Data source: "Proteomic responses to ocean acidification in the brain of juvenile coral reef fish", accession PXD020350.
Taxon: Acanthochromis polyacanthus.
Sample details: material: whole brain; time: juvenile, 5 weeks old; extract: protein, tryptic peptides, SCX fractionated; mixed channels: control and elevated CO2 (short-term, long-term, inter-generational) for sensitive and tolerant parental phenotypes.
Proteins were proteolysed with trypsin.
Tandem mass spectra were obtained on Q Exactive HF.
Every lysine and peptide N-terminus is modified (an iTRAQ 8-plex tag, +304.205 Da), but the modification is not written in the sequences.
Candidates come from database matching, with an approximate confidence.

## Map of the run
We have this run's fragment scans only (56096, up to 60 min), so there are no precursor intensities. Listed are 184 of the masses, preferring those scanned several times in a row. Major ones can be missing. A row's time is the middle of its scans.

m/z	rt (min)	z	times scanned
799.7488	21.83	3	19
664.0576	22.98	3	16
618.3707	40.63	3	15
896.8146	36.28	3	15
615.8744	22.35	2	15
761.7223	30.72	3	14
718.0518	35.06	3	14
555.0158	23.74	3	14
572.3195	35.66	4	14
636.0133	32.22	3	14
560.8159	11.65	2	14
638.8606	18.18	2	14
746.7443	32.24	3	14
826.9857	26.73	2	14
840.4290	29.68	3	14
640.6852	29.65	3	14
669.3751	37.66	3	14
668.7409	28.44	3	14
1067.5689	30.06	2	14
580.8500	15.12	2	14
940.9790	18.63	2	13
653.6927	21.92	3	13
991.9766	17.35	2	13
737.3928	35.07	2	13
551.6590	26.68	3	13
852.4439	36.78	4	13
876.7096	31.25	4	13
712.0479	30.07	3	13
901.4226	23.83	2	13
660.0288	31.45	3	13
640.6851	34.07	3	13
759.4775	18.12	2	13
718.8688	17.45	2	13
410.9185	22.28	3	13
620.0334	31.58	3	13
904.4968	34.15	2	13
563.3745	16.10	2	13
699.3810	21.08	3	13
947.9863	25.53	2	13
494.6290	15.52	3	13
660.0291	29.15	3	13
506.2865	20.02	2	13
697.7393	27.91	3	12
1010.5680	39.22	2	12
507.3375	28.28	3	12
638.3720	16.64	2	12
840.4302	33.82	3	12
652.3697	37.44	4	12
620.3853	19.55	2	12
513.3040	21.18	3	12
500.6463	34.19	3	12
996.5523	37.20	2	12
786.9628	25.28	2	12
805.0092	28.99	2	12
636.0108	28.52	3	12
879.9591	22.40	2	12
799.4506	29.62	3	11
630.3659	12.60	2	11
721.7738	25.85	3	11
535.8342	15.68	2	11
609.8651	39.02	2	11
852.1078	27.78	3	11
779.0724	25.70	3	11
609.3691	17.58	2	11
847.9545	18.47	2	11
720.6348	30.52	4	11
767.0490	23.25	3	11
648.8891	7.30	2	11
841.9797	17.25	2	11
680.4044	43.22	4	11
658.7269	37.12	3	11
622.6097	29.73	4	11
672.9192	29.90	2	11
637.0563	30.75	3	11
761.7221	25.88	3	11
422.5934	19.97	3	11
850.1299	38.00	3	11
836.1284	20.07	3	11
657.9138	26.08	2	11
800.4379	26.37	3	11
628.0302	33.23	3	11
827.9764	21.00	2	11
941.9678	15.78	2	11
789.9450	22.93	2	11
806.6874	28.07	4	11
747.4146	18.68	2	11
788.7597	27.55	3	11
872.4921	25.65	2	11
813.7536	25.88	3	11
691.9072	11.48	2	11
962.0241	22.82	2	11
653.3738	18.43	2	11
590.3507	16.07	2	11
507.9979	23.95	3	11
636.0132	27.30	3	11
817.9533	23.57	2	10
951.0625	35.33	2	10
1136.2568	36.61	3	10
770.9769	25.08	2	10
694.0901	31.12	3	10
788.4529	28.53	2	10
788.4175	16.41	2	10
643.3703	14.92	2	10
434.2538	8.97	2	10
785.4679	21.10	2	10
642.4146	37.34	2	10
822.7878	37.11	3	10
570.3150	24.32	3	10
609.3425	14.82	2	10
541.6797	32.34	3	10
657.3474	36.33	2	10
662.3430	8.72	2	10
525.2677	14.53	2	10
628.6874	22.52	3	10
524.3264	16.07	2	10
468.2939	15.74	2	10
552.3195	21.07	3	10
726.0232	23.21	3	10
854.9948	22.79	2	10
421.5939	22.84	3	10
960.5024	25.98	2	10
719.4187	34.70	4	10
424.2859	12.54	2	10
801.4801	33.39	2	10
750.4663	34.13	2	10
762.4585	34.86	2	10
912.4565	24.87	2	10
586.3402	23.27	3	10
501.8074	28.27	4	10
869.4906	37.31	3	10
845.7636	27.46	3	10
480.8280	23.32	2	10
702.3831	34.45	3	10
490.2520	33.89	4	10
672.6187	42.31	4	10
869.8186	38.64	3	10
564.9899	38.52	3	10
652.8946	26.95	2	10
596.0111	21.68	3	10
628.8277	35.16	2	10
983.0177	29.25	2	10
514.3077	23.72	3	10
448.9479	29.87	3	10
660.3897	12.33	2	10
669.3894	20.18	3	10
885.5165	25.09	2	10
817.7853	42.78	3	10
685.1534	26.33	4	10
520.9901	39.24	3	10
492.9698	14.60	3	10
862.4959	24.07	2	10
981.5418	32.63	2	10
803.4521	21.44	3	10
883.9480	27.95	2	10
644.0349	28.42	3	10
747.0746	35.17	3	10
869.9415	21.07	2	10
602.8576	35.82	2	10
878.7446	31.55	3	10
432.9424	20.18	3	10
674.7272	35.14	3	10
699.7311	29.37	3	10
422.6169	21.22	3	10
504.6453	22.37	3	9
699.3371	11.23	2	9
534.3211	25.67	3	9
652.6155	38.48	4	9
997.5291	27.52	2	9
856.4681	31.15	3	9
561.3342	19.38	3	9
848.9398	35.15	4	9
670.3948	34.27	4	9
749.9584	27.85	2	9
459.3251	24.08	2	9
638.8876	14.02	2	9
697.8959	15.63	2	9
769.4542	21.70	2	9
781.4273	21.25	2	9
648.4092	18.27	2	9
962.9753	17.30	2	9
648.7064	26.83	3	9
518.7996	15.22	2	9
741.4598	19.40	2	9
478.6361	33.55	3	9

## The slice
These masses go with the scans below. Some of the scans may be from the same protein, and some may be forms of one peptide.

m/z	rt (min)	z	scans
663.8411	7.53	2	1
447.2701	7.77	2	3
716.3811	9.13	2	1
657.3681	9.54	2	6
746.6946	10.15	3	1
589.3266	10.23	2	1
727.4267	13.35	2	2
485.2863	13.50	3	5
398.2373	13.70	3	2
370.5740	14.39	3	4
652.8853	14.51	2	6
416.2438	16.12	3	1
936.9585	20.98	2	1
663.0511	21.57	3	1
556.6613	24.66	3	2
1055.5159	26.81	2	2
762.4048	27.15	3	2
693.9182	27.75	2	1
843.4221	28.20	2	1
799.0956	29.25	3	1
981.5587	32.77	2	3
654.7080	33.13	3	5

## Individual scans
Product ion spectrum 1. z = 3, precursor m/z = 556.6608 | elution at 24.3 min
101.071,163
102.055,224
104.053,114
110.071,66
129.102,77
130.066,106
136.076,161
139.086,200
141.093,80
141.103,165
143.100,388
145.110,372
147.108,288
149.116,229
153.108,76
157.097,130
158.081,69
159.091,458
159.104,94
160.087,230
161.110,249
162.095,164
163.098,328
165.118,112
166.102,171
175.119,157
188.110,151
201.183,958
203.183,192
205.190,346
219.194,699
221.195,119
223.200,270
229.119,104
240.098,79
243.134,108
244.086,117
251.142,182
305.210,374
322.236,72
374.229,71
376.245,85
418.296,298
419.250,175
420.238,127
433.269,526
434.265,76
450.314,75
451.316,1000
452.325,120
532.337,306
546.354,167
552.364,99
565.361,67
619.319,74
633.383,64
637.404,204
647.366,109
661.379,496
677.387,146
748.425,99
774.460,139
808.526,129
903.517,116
Proposed peptides:
1) QVELEQWK - 90%
Marked peaks: 451.316 [y1]; 433.269 [b1]; 532.337 [b2]; 661.379 [b3]; 774.460 [b4]; 748.425 [y3-NH3]; 633.383 [a3]; 101.071 [immonium Q]; 102.055 [immonium E]; 159.091 [immonium W]; 305.210 [cleaved tag]

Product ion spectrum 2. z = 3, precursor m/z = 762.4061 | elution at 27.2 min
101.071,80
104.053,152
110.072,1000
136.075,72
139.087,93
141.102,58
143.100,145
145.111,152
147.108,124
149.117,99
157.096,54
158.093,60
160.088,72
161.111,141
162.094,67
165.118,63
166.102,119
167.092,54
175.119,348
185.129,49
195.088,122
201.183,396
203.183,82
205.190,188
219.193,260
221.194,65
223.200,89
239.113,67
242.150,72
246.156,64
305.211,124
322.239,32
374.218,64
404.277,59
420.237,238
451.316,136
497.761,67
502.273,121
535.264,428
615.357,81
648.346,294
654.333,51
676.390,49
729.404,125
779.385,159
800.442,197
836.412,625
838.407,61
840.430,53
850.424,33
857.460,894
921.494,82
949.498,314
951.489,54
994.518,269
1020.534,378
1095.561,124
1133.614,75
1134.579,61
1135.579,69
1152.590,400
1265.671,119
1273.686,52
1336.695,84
Proposed peptides:
1) DDLMGLAIGTHGANIQQAR - 99%
Marked peaks: 175.119 [y1]; 246.156 [y2]; 374.218 [y3]; 502.273 [y4]; 615.357 [y5]; 729.404 [y6]; 800.442 [y7]; 857.460 [y8]; 994.518 [y9]; 497.761 [y9++]; 1095.561 [y10]; 1152.590 [y11]; 1265.671 [y12]; 1336.695 [y13]; 420.237 [b1]; 535.264 [b2]; 648.346 [b3]; 779.385 [b4]; 836.412 [b5]; 949.498 [b6]; 1020.534 [b7]; 1133.614 [b8]; 158.093 [y1-NH3]; 840.430 [y8-NH3]; 1134.579 [y11-H2O]; 1135.579 [y11-NH3]; 1273.686 [b10-H2O]; 167.092 [int(HG-CO)]; 185.129 [int(LA)]; 195.088 [int(HG)]; 239.113 [int(TH)]; 242.150 [int(IQ)]; 101.071 [immonium Q]; 104.053 [immonium M]; 110.072 [immonium H]; 305.211 [cleaved tag]

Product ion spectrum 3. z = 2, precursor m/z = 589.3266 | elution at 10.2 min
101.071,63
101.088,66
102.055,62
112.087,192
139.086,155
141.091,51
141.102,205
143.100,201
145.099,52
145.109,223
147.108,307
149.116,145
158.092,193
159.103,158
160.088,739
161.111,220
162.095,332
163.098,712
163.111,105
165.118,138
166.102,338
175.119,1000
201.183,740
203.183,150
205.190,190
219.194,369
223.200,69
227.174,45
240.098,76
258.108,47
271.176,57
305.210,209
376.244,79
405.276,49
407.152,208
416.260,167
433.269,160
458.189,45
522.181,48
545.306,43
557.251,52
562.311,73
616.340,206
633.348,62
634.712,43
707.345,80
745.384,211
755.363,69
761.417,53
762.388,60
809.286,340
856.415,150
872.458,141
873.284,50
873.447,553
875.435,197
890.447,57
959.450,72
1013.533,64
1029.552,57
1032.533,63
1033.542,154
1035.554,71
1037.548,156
Proposed peptides:
1) QEAEQLR - 99%
Marked peaks: 175.119 [y1]; 416.260 [y3]; 545.306 [y4]; 616.340 [y5]; 745.384 [y6]; 433.269 [b1]; 562.311 [b2]; 633.348 [b3]; 762.388 [b4]; 890.447 [b5]; 158.092 [y1-NH3]; 271.176 [y2-NH3]; 405.276 [a1]; 458.189 [int(EAEQ)]; 101.071 [immonium Q]; 102.055 [immonium E]; 112.087 [immonium R-NH3]; 305.210 [cleaved tag]

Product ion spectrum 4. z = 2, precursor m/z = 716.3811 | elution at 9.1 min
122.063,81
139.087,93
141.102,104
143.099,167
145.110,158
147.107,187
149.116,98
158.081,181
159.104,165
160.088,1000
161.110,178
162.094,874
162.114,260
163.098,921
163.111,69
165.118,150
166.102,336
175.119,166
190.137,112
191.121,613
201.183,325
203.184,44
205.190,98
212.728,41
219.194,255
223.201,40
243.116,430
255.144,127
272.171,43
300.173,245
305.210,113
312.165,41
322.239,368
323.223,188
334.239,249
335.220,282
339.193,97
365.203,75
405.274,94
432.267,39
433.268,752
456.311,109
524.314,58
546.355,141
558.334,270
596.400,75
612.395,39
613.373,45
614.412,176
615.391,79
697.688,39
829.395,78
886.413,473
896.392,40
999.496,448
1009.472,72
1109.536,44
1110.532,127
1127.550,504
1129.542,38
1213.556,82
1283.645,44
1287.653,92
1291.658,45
Proposed peptides:
1) QIGGGGGGGGTGPR - 90%
Marked peaks: 175.119 [y1]; 272.171 [y2]; 829.395 [y11]; 886.413 [y12]; 999.496 [y13]; 433.268 [b1]; 546.355 [b2]; 255.144 [y2-NH3]; 312.165 [y3-NH3]; 405.274 [a1]; 305.210 [cleaved tag]

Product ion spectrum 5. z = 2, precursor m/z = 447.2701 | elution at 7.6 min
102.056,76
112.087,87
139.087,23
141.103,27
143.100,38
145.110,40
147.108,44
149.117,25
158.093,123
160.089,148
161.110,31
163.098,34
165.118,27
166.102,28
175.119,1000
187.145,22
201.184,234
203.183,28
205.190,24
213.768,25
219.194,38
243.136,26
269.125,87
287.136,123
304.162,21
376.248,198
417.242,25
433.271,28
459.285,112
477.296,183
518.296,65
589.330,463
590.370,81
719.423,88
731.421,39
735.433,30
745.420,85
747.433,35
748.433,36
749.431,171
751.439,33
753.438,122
Proposed peptides: unknown

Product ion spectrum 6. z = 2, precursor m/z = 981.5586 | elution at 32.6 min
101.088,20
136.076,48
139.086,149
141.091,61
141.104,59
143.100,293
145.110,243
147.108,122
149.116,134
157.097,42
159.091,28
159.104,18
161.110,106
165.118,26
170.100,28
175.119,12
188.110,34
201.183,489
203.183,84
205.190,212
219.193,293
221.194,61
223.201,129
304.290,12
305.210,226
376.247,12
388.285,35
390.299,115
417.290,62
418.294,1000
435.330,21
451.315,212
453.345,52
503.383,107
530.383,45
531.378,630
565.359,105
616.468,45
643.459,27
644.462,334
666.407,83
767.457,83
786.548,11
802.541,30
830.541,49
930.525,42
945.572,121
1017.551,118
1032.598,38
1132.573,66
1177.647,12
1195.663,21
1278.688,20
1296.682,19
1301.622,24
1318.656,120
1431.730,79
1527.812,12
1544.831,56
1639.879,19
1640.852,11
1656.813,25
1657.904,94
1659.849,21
Proposed peptides:
1) LIIWDSYTTNK - 99%
Marked peaks: 451.315 [y1]; 565.359 [y2]; 666.407 [y3]; 767.457 [y4]; 930.525 [y5]; 1017.551 [y6]; 1132.573 [y7]; 1318.656 [y8]; 1431.730 [y9]; 1544.831 [y10]; 418.294 [b1]; 531.378 [b2]; 644.462 [b3]; 830.541 [b4]; 945.572 [b5]; 1032.598 [b6]; 1195.663 [b7]; 1301.622 [y8-NH3]; 1527.812 [y10-NH3]; 1177.647 [b7-H2O]; 1278.688 [b8-H2O]; 390.299 [a1]; 503.383 [a2]; 616.468 [a3]; 802.541 [a4]; 136.076 [immonium Y]; 159.091 [immonium W]; 305.210 [cleaved tag]

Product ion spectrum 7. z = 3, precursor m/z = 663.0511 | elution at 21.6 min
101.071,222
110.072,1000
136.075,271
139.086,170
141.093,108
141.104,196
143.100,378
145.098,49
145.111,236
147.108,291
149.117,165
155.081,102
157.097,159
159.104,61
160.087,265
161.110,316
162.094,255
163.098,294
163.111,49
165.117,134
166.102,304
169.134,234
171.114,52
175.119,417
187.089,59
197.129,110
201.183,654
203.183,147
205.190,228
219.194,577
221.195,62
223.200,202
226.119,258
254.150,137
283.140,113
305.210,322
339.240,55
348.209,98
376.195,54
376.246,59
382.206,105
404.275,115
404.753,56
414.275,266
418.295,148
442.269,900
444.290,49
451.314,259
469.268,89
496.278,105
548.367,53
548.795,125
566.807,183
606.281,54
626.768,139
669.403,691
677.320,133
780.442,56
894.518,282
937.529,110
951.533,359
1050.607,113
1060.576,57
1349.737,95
Proposed peptides:
1) HPVGLEVGPQPQGVLR - 99%
Marked peaks: 175.119 [y1]; 444.290 [y4]; 669.403 [y6]; 894.518 [y8]; 951.533 [y9]; 1050.607 [y10]; 1349.737 [y13]; 442.269 [b1]; 348.209 [b4++]; 404.753 [b5++]; 937.529 [b6]; 469.268 [b6++]; 780.442 [y7-NH3]; 414.275 [a1]; 254.150 [int(PVG)]; 283.140 [int(GPQ)]; 382.206 [int(VGPQ)]; 101.071 [immonium Q]; 110.072 [immonium H]; 305.210 [cleaved tag]

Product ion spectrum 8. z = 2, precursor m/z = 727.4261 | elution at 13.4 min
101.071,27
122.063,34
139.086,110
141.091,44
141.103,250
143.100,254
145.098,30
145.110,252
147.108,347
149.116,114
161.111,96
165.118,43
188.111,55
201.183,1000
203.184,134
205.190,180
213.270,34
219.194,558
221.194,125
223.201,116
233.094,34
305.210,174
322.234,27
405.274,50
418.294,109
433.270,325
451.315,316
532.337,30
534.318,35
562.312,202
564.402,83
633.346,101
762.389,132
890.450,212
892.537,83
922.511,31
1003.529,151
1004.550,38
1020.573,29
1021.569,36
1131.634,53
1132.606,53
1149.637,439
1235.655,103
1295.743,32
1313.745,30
Proposed peptides:
1) QEAEQLK - 99%
Marked peaks: 451.315 [y1]; 564.402 [y2]; 892.537 [y5]; 1021.569 [y6]; 433.270 [b1]; 562.312 [b2]; 633.346 [b3]; 762.389 [b4]; 890.450 [b5]; 1003.529 [b6]; 1004.550 [y6-NH3]; 405.274 [a1]; 534.318 [a2]; 101.071 [immonium Q]; 305.210 [cleaved tag]

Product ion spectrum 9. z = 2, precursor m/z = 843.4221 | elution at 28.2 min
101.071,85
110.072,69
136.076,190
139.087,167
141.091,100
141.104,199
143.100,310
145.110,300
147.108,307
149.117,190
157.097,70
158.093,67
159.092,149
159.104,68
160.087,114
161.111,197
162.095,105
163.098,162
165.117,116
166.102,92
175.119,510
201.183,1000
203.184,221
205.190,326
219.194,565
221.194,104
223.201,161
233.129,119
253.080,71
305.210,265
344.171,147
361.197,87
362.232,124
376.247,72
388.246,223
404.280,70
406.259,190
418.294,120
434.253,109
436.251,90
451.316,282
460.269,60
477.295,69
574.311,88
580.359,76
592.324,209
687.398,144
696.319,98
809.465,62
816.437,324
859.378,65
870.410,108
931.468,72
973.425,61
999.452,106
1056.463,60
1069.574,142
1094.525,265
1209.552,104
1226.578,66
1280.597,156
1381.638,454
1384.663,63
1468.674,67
Proposed peptides:
1) TADYDELNVWR - 99%
Marked peaks: 175.119 [y1]; 361.197 [y2]; 460.269 [y3]; 574.311 [y4]; 687.398 [y5]; 816.437 [y6]; 931.468 [y7]; 1094.525 [y8]; 1209.552 [y9]; 1280.597 [y10]; 406.259 [b1]; 477.295 [b2]; 592.324 [b3]; 870.410 [b5]; 999.452 [b6]; 1226.578 [b8]; 158.093 [y1-NH3]; 344.171 [y2-NH3]; 136.076 [immonium Y]; 159.092 [immonium W]; 305.210 [cleaved tag]

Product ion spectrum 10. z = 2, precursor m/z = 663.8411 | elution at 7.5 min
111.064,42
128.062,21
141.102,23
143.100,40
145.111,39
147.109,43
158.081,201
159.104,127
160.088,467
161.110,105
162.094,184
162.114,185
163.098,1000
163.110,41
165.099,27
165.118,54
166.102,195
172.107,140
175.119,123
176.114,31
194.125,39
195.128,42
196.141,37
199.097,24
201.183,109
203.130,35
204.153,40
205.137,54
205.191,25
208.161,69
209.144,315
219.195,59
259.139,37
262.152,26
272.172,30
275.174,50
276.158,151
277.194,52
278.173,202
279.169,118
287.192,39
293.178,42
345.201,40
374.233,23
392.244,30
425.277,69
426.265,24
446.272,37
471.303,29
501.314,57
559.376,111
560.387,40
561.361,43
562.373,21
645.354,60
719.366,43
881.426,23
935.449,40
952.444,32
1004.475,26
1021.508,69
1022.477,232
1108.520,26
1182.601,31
Proposed peptides:
1) SSEGSEAVTR - 90%
Marked peaks: 175.119 [y1]; 446.272 [y4]; 719.366 [y7]; 935.449 [y9]; 392.244 [b1]; 881.426 [b6]; 952.444 [b7]; 259.139 [y2-NH3]

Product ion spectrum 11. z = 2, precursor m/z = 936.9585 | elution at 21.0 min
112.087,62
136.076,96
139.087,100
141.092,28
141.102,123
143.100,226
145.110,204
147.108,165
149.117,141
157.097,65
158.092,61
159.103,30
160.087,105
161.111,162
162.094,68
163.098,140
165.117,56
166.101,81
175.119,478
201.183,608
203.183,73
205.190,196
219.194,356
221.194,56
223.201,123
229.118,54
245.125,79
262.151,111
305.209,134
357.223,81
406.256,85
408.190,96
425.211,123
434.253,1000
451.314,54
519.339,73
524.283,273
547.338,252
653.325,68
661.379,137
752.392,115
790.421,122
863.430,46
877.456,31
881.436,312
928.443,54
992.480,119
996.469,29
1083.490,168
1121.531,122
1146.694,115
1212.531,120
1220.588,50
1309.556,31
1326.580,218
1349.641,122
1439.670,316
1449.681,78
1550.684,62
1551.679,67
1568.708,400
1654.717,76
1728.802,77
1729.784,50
Proposed peptides:
1) EINESDEVEVYSR - 99%
Marked peaks: 175.119 [y1]; 262.151 [y2]; 425.211 [y3]; 524.283 [y4]; 653.325 [y5]; 752.392 [y6]; 881.436 [y7]; 996.469 [y8]; 1083.490 [y9]; 1212.531 [y10]; 1326.580 [y11]; 1439.670 [y12]; 434.253 [b1]; 547.338 [b2]; 661.379 [b3]; 790.421 [b4]; 877.456 [b5]; 992.480 [b6]; 1121.531 [b7]; 1220.588 [b8]; 1349.641 [b9]; 158.092 [y1-NH3]; 245.125 [y2-NH3]; 408.190 [y3-NH3]; 863.430 [y7-H2O]; 1309.556 [y11-NH3]; 406.256 [a1]; 519.339 [a2]; 928.443 [precursor-NH3++]; 229.118 [int(EV)]; 112.087 [immonium R-NH3]; 136.076 [immonium Y]

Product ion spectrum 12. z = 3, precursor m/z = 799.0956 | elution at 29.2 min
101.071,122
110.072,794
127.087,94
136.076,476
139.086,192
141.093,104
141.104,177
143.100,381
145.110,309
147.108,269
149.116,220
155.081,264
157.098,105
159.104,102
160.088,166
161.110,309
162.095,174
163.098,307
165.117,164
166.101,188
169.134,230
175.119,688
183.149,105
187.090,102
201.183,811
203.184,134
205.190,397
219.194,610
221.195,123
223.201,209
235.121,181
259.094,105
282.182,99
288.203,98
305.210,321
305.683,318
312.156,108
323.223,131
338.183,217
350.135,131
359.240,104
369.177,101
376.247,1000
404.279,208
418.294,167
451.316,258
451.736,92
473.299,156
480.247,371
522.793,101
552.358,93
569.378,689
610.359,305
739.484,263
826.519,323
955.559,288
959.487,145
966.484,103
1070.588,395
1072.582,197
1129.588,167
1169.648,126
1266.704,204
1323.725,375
Proposed peptides:
1) APHYEGIGPVDESGIPIAIR - 90%
Marked peaks: 175.119 [y1]; 288.203 [y2]; 359.240 [y3]; 569.378 [y5]; 739.484 [y7]; 826.519 [y8]; 955.559 [y9]; 1070.588 [y10]; 1169.648 [y11]; 1266.704 [y12]; 1323.725 [y13]; 376.247 [b1]; 473.299 [b2]; 610.359 [b3]; 305.683 [b3++]; 451.736 [b5++]; 959.487 [b6]; 480.247 [b6++]; 1072.582 [b7]; 1129.588 [b8]; 552.358 [y5-NH3]; 127.087 [int(GP-CO)]; 155.081 [int(GP)]; 235.121 [int(PH)]; 282.182 [int(PIA)]; 312.156 [int(PVD)]; 350.135 [int(YEG)]; 369.177 [int(GPVD)]; 110.072 [immonium H]; 136.076 [immonium Y]; 305.210 [cleaved tag]

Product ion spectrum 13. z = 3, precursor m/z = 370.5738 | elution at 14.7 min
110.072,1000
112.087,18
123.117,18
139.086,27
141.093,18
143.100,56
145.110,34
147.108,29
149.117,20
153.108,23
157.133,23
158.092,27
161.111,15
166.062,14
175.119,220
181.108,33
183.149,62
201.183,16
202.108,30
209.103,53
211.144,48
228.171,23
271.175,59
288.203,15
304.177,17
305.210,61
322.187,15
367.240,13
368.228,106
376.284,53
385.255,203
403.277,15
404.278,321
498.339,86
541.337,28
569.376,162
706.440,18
Proposed peptides:
1) VHAIPLR - 99%
Marked peaks: 175.119 [y1]; 288.203 [y2]; 385.255 [y3]; 498.339 [y4]; 569.376 [y5]; 706.440 [y6]; 404.278 [b1]; 541.337 [b2]; 271.175 [b2++]; 158.092 [y1-NH3]; 368.228 [y3-NH3]; 376.284 [a1]; 181.108 [int(HA-CO)]; 183.149 [int(IP-CO)]; 209.103 [int(HA)]; 211.144 [int(IP)]; 322.187 [int(HAI)]; 110.072 [immonium H]; 112.087 [immonium R-NH3]; 305.210 [cleaved tag]

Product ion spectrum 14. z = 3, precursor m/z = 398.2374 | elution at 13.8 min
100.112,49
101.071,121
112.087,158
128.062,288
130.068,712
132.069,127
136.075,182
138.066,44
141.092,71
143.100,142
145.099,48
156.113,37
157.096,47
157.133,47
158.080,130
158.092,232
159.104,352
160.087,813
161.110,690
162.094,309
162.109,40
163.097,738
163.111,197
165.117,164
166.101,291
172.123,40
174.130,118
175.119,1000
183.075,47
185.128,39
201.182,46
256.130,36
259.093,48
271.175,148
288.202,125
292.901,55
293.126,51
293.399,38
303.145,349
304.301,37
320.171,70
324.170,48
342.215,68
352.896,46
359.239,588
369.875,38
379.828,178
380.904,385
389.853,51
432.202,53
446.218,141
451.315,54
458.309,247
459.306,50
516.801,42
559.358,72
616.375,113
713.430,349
Proposed peptides: no reliable match

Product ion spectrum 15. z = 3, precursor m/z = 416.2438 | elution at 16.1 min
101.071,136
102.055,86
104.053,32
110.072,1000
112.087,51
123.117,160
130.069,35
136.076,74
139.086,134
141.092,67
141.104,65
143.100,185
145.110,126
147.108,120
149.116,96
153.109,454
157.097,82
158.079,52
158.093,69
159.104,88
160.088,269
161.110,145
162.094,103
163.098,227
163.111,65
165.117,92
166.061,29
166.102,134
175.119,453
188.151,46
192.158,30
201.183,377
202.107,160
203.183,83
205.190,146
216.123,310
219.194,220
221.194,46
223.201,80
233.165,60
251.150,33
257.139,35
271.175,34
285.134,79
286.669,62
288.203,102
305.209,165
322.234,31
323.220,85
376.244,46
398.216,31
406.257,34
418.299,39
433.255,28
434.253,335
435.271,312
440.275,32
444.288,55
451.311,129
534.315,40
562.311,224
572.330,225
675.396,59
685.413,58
Proposed peptides:
1) EQLHFIR - 99%
Marked peaks: 175.119 [y1]; 288.203 [y2]; 435.271 [y3]; 572.330 [y4]; 286.669 [y4++]; 685.413 [y5]; 434.253 [b1]; 562.311 [b2]; 675.396 [b3]; 158.093 [y1-NH3]; 271.175 [y2-NH3]; 398.216 [b4-NH3++]; 406.257 [a1]; 534.315 [a2]; 101.071 [immonium Q]; 102.055 [immonium E]; 110.072 [immonium H]; 112.087 [immonium R-NH3]

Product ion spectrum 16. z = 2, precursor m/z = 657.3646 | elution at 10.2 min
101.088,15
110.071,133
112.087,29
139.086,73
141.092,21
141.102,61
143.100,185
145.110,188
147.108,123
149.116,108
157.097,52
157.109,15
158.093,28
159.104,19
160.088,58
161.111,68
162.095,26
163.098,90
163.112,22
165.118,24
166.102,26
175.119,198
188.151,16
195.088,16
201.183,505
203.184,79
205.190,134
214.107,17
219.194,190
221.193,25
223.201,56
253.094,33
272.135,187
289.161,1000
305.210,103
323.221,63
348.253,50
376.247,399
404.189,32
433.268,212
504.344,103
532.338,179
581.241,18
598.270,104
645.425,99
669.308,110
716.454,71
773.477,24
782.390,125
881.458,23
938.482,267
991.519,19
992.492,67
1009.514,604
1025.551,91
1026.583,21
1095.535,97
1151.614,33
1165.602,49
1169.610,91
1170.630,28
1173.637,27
Proposed peptides:
1) AGVLAGHDNR - 99%
Marked peaks: 175.119 [y1]; 289.161 [y2]; 404.189 [y3]; 598.270 [y5]; 669.308 [y6]; 782.390 [y7]; 881.458 [y8]; 938.482 [y9]; 376.247 [b1]; 433.268 [b2]; 532.338 [b3]; 645.425 [b4]; 716.454 [b5]; 773.477 [b6]; 1025.551 [b8]; 157.109 [y1-H2O]; 158.093 [y1-NH3]; 272.135 [y2-NH3]; 581.241 [y5-NH3]; 348.253 [a1]; 504.344 [a3]; 157.097 [int(GV)]; 195.088 [int(GH)]; 253.094 [int(HD)]; 110.071 [immonium H]; 112.087 [immonium R-NH3]; 305.210 [cleaved tag]

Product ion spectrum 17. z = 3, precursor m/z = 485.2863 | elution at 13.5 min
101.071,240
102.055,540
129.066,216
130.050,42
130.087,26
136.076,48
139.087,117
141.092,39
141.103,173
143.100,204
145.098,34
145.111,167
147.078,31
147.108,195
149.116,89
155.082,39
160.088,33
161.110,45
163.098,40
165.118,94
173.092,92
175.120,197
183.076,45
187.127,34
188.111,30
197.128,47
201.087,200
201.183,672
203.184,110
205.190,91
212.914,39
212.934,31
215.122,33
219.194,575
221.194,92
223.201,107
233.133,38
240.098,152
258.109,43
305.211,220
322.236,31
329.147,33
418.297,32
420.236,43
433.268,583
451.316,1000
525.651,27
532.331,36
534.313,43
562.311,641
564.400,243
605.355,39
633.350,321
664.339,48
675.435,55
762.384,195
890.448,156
The same neutral mass as scan 8, in a different charge state and at about the same time. The peaks in common include that scan's b1, b2, b3, b4, b5, y1 and y2.
Proposed peptides:
1) QEAEQLK - 99%
Marked peaks: 451.316 [y1]; 564.400 [y2]; 433.268 [b1]; 562.311 [b2]; 633.350 [b3]; 762.384 [b4]; 890.448 [b5]; 675.435 [y3-NH3]; 534.313 [a2]; 605.355 [a3]; 101.071 [immonium Q]; 102.055 [immonium E]; 305.211 [cleaved tag]

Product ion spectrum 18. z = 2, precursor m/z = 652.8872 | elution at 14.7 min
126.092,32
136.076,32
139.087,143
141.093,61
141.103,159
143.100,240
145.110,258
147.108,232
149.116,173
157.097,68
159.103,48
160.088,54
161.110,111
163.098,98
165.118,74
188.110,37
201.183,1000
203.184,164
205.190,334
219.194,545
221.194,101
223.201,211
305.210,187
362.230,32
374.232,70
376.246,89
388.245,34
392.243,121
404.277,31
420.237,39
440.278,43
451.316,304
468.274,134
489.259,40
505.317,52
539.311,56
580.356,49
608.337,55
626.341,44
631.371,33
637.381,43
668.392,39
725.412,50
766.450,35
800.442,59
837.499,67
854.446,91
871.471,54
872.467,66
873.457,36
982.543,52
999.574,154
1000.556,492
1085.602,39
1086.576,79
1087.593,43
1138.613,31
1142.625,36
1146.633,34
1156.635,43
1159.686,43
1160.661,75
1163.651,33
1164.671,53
Proposed peptides: unidentified

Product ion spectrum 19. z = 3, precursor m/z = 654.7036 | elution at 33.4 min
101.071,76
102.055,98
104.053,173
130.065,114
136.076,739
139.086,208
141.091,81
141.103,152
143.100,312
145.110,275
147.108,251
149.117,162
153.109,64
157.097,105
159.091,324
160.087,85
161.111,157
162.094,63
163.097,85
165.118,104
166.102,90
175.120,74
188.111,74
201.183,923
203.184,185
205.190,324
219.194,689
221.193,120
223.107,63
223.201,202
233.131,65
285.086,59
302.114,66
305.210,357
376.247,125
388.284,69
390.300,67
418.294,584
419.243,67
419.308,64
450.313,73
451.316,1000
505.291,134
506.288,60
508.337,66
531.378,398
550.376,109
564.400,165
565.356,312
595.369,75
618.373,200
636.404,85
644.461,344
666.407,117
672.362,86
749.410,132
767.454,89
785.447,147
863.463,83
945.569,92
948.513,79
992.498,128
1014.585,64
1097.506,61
The same neutral mass as scan 6, at another charge. The peaks in common include scan 6's b1, b2, b3, b5, y1, y2, y3 and y4.
Proposed peptides:
1) LIIWDSYTTNK - 90%
Marked peaks: 451.316 [y1]; 565.356 [y2]; 666.407 [y3]; 767.454 [y4]; 418.294 [b1]; 531.378 [b2]; 644.461 [b3]; 945.569 [b5]; 1014.585 [b6-H2O]; 390.300 [a1]; 136.076 [immonium Y]; 159.091 [immonium W]; 305.210 [cleaved tag]

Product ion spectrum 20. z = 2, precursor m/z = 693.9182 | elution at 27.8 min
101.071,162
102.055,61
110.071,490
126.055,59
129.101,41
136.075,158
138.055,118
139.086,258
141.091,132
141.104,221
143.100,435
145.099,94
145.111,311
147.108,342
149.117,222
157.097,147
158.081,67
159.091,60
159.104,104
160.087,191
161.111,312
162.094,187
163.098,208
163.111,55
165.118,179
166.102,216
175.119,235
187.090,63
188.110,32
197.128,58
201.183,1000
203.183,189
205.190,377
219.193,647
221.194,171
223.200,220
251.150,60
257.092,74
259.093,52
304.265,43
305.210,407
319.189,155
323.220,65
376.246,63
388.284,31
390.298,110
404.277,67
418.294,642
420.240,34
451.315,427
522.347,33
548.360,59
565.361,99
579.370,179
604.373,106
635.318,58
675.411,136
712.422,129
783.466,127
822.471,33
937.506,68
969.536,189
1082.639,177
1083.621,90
Proposed peptides:
1) LADAFNK - 90%
Marked peaks: 451.315 [y1]; 565.361 [y2]; 712.422 [y3]; 783.466 [y4]; 969.536 [y6]; 418.294 [b1]; 675.411 [b4]; 822.471 [b5]; 390.298 [a1]

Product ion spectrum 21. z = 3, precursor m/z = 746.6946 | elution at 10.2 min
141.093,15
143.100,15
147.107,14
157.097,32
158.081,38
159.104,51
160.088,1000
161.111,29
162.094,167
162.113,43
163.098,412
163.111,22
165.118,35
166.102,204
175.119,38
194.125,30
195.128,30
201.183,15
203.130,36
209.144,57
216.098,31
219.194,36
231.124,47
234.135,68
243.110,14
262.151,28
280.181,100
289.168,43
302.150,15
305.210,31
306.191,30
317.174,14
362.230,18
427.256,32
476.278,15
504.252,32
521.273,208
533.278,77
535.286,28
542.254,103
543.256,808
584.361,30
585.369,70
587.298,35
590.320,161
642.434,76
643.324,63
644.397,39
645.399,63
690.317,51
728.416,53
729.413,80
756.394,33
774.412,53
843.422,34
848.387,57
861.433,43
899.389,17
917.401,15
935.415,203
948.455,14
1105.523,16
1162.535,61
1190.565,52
Proposed peptides:
1) GGGGGPSSSQGGISTGGENQSR - 99%
Marked peaks: 175.119 [y1]; 262.151 [y2]; 504.252 [y4]; 690.317 [y6]; 848.387 [y8]; 935.415 [y9]; 1105.523 [y11]; 1162.535 [y12]; 362.230 [b1]; 476.278 [b3]; 590.320 [b5]; 774.412 [b7]; 861.433 [b8]; 948.455 [b9]; 1190.565 [b12]; 917.401 [y9-H2O]; 756.394 [b7-H2O]; 843.422 [b8-H2O]; 305.210 [cleaved tag]

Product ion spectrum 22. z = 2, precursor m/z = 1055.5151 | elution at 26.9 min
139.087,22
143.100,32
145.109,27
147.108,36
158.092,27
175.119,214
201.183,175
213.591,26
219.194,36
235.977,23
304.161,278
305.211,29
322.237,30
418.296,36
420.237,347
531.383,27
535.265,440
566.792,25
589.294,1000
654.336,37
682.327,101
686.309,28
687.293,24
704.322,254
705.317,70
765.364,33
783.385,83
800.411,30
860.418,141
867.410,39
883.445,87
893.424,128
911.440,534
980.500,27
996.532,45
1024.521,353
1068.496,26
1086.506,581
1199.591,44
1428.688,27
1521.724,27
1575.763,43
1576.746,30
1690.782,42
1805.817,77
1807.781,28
Proposed peptides: unidentified

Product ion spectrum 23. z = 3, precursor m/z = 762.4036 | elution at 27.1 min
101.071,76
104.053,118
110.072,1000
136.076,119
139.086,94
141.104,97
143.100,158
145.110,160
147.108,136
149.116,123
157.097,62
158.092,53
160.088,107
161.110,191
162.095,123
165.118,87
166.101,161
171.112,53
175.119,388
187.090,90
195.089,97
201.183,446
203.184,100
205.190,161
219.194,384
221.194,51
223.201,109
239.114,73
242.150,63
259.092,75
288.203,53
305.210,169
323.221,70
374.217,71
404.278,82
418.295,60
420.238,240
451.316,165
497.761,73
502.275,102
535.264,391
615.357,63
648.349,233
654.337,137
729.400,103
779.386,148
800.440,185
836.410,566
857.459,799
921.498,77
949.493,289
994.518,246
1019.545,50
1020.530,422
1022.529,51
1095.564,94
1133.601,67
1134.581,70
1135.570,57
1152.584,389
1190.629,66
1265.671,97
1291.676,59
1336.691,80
The same precursor as scan 2 and at about the same time. The peaks in common include scan 2's y7, y8, y9, y9++, y10, y11, y12 and y13.
Proposed peptides:
1) DDLMGLAIGTHGANIQQAR - 99%
Marked peaks: 175.119 [y1]; 374.217 [y3]; 502.275 [y4]; 615.357 [y5]; 729.400 [y6]; 800.440 [y7]; 857.459 [y8]; 994.518 [y9]; 497.761 [y9++]; 1095.564 [y10]; 1152.584 [y11]; 1265.671 [y12]; 1336.691 [y13]; 420.238 [b1]; 535.264 [b2]; 648.349 [b3]; 779.386 [b4]; 836.410 [b5]; 949.493 [b6]; 1020.530 [b7]; 1190.629 [b9]; 1291.676 [b10]; 158.092 [y1-NH3]; 1134.581 [y11-H2O]; 1135.570 [y11-NH3]; 921.498 [a6]; 171.112 [int(GL)]; 195.089 [int(HG)]; 239.114 [int(TH)]; 242.150 [int(IQ)]; 101.071 [immonium Q]; 104.053 [immonium M]; 110.072 [immonium H]; 305.210 [cleaved tag]

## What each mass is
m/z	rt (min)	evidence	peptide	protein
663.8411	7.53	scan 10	SSEGSEAVTR	Osteoclast-stimulating factor 1 (A0A3Q1GAT5)
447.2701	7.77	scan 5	unknown	-
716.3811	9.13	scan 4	QIGGGGGGGGTGPR	Fragile X messenger ribonucleoprotein 1 (A0A3Q1ELS4)
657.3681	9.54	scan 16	AGVLAGHDNR	Guanine nucleotide binding protein (G protein), beta polypeptide 4b (A0A3Q1GNZ2)
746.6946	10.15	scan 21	GGGGGPSSSQGGISTGGENQSR	Fragile X messenger ribonucleoprotein 1 (A0A3Q1ELS4)
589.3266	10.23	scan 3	QEAEQLR	Guanine nucleotide binding protein (G protein), beta polypeptide 4b (A0A3Q1GNZ2)
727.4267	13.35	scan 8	QEAEQLK	a variant or close relative of Guanine nucleotide binding protein (G protein), beta polypeptide 4b (A0A3Q1GNZ2)
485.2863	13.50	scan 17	QEAEQLK	a variant or close relative of Guanine nucleotide binding protein (G protein), beta polypeptide 4b (A0A3Q1GNZ2)
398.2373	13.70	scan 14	unknown	-
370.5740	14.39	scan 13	VHAIPLR	a variant or close relative of Guanine nucleotide binding protein (G protein), beta polypeptide 4b (A0A3Q1GNZ2)
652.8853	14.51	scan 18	unknown	-
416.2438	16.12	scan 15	EQLHFIR	Cytochrome c oxidase assembly factor 3 (A0A3Q1G721)
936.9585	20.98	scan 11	EINESDEVEVYSR	Fragile X messenger ribonucleoprotein 1 (A0A3Q1ELS4)
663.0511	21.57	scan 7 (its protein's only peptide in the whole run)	HPVGLEVGPQPQGVLR	Aspartoacylase (A0A3Q1FYS3) (rests on one peptide)
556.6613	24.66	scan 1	QVELEQWK	Cytochrome c oxidase assembly factor 3 (A0A3Q1G721)
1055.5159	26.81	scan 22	unknown	-
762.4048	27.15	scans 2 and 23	DDLMGLAIGTHGANIQQAR	Fragile X messenger ribonucleoprotein 1 (A0A3Q1ELS4)
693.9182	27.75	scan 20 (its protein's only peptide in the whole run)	LADAFNK	Exportin-4 (A0A3Q1FFE6) (rests on one peptide)
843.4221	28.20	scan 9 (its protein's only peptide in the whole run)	TADYDELNVWR	Pentraxin family member (A0A3Q1HZY9) (rests on one peptide)
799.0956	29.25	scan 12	APHYEGIGPVDESGIPIAIR	Osteoclast-stimulating factor 1 (A0A3Q1GAT5)
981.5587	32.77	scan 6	LIIWDSYTTNK	Guanine nucleotide binding protein (G protein), beta polypeptide 4b (A0A3Q1GNZ2)
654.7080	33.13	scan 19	LIIWDSYTTNK	Guanine nucleotide binding protein (G protein), beta polypeptide 4b (A0A3Q1GNZ2)

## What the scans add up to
- Scans 1 and 15: 2 peptides of Cytochrome c oxidase assembly factor 3 (A0A3Q1G721). These scans cover residues 27-41 of its 99 residues.
- Scans 2, 4, 11, 21 and 23: 4 peptides of Fragile X messenger ribonucleoprotein 1 (A0A3Q1ELS4). These scans cover residues 58-70, 227-245, 383-396 and 556-577 of its 604 residues.
- Scans 3, 6, 8, 13, 16, 17 and 19: 5 peptides of Guanine nucleotide binding protein (G protein), beta polypeptide 4b (A0A3Q1GNZ2) or of its close relatives.
- Scans 10 and 12: 2 peptides of Osteoclast-stimulating factor 1 (A0A3Q1GAT5). These scans cover residues 267-276 and 307-326 of its 1427 residues.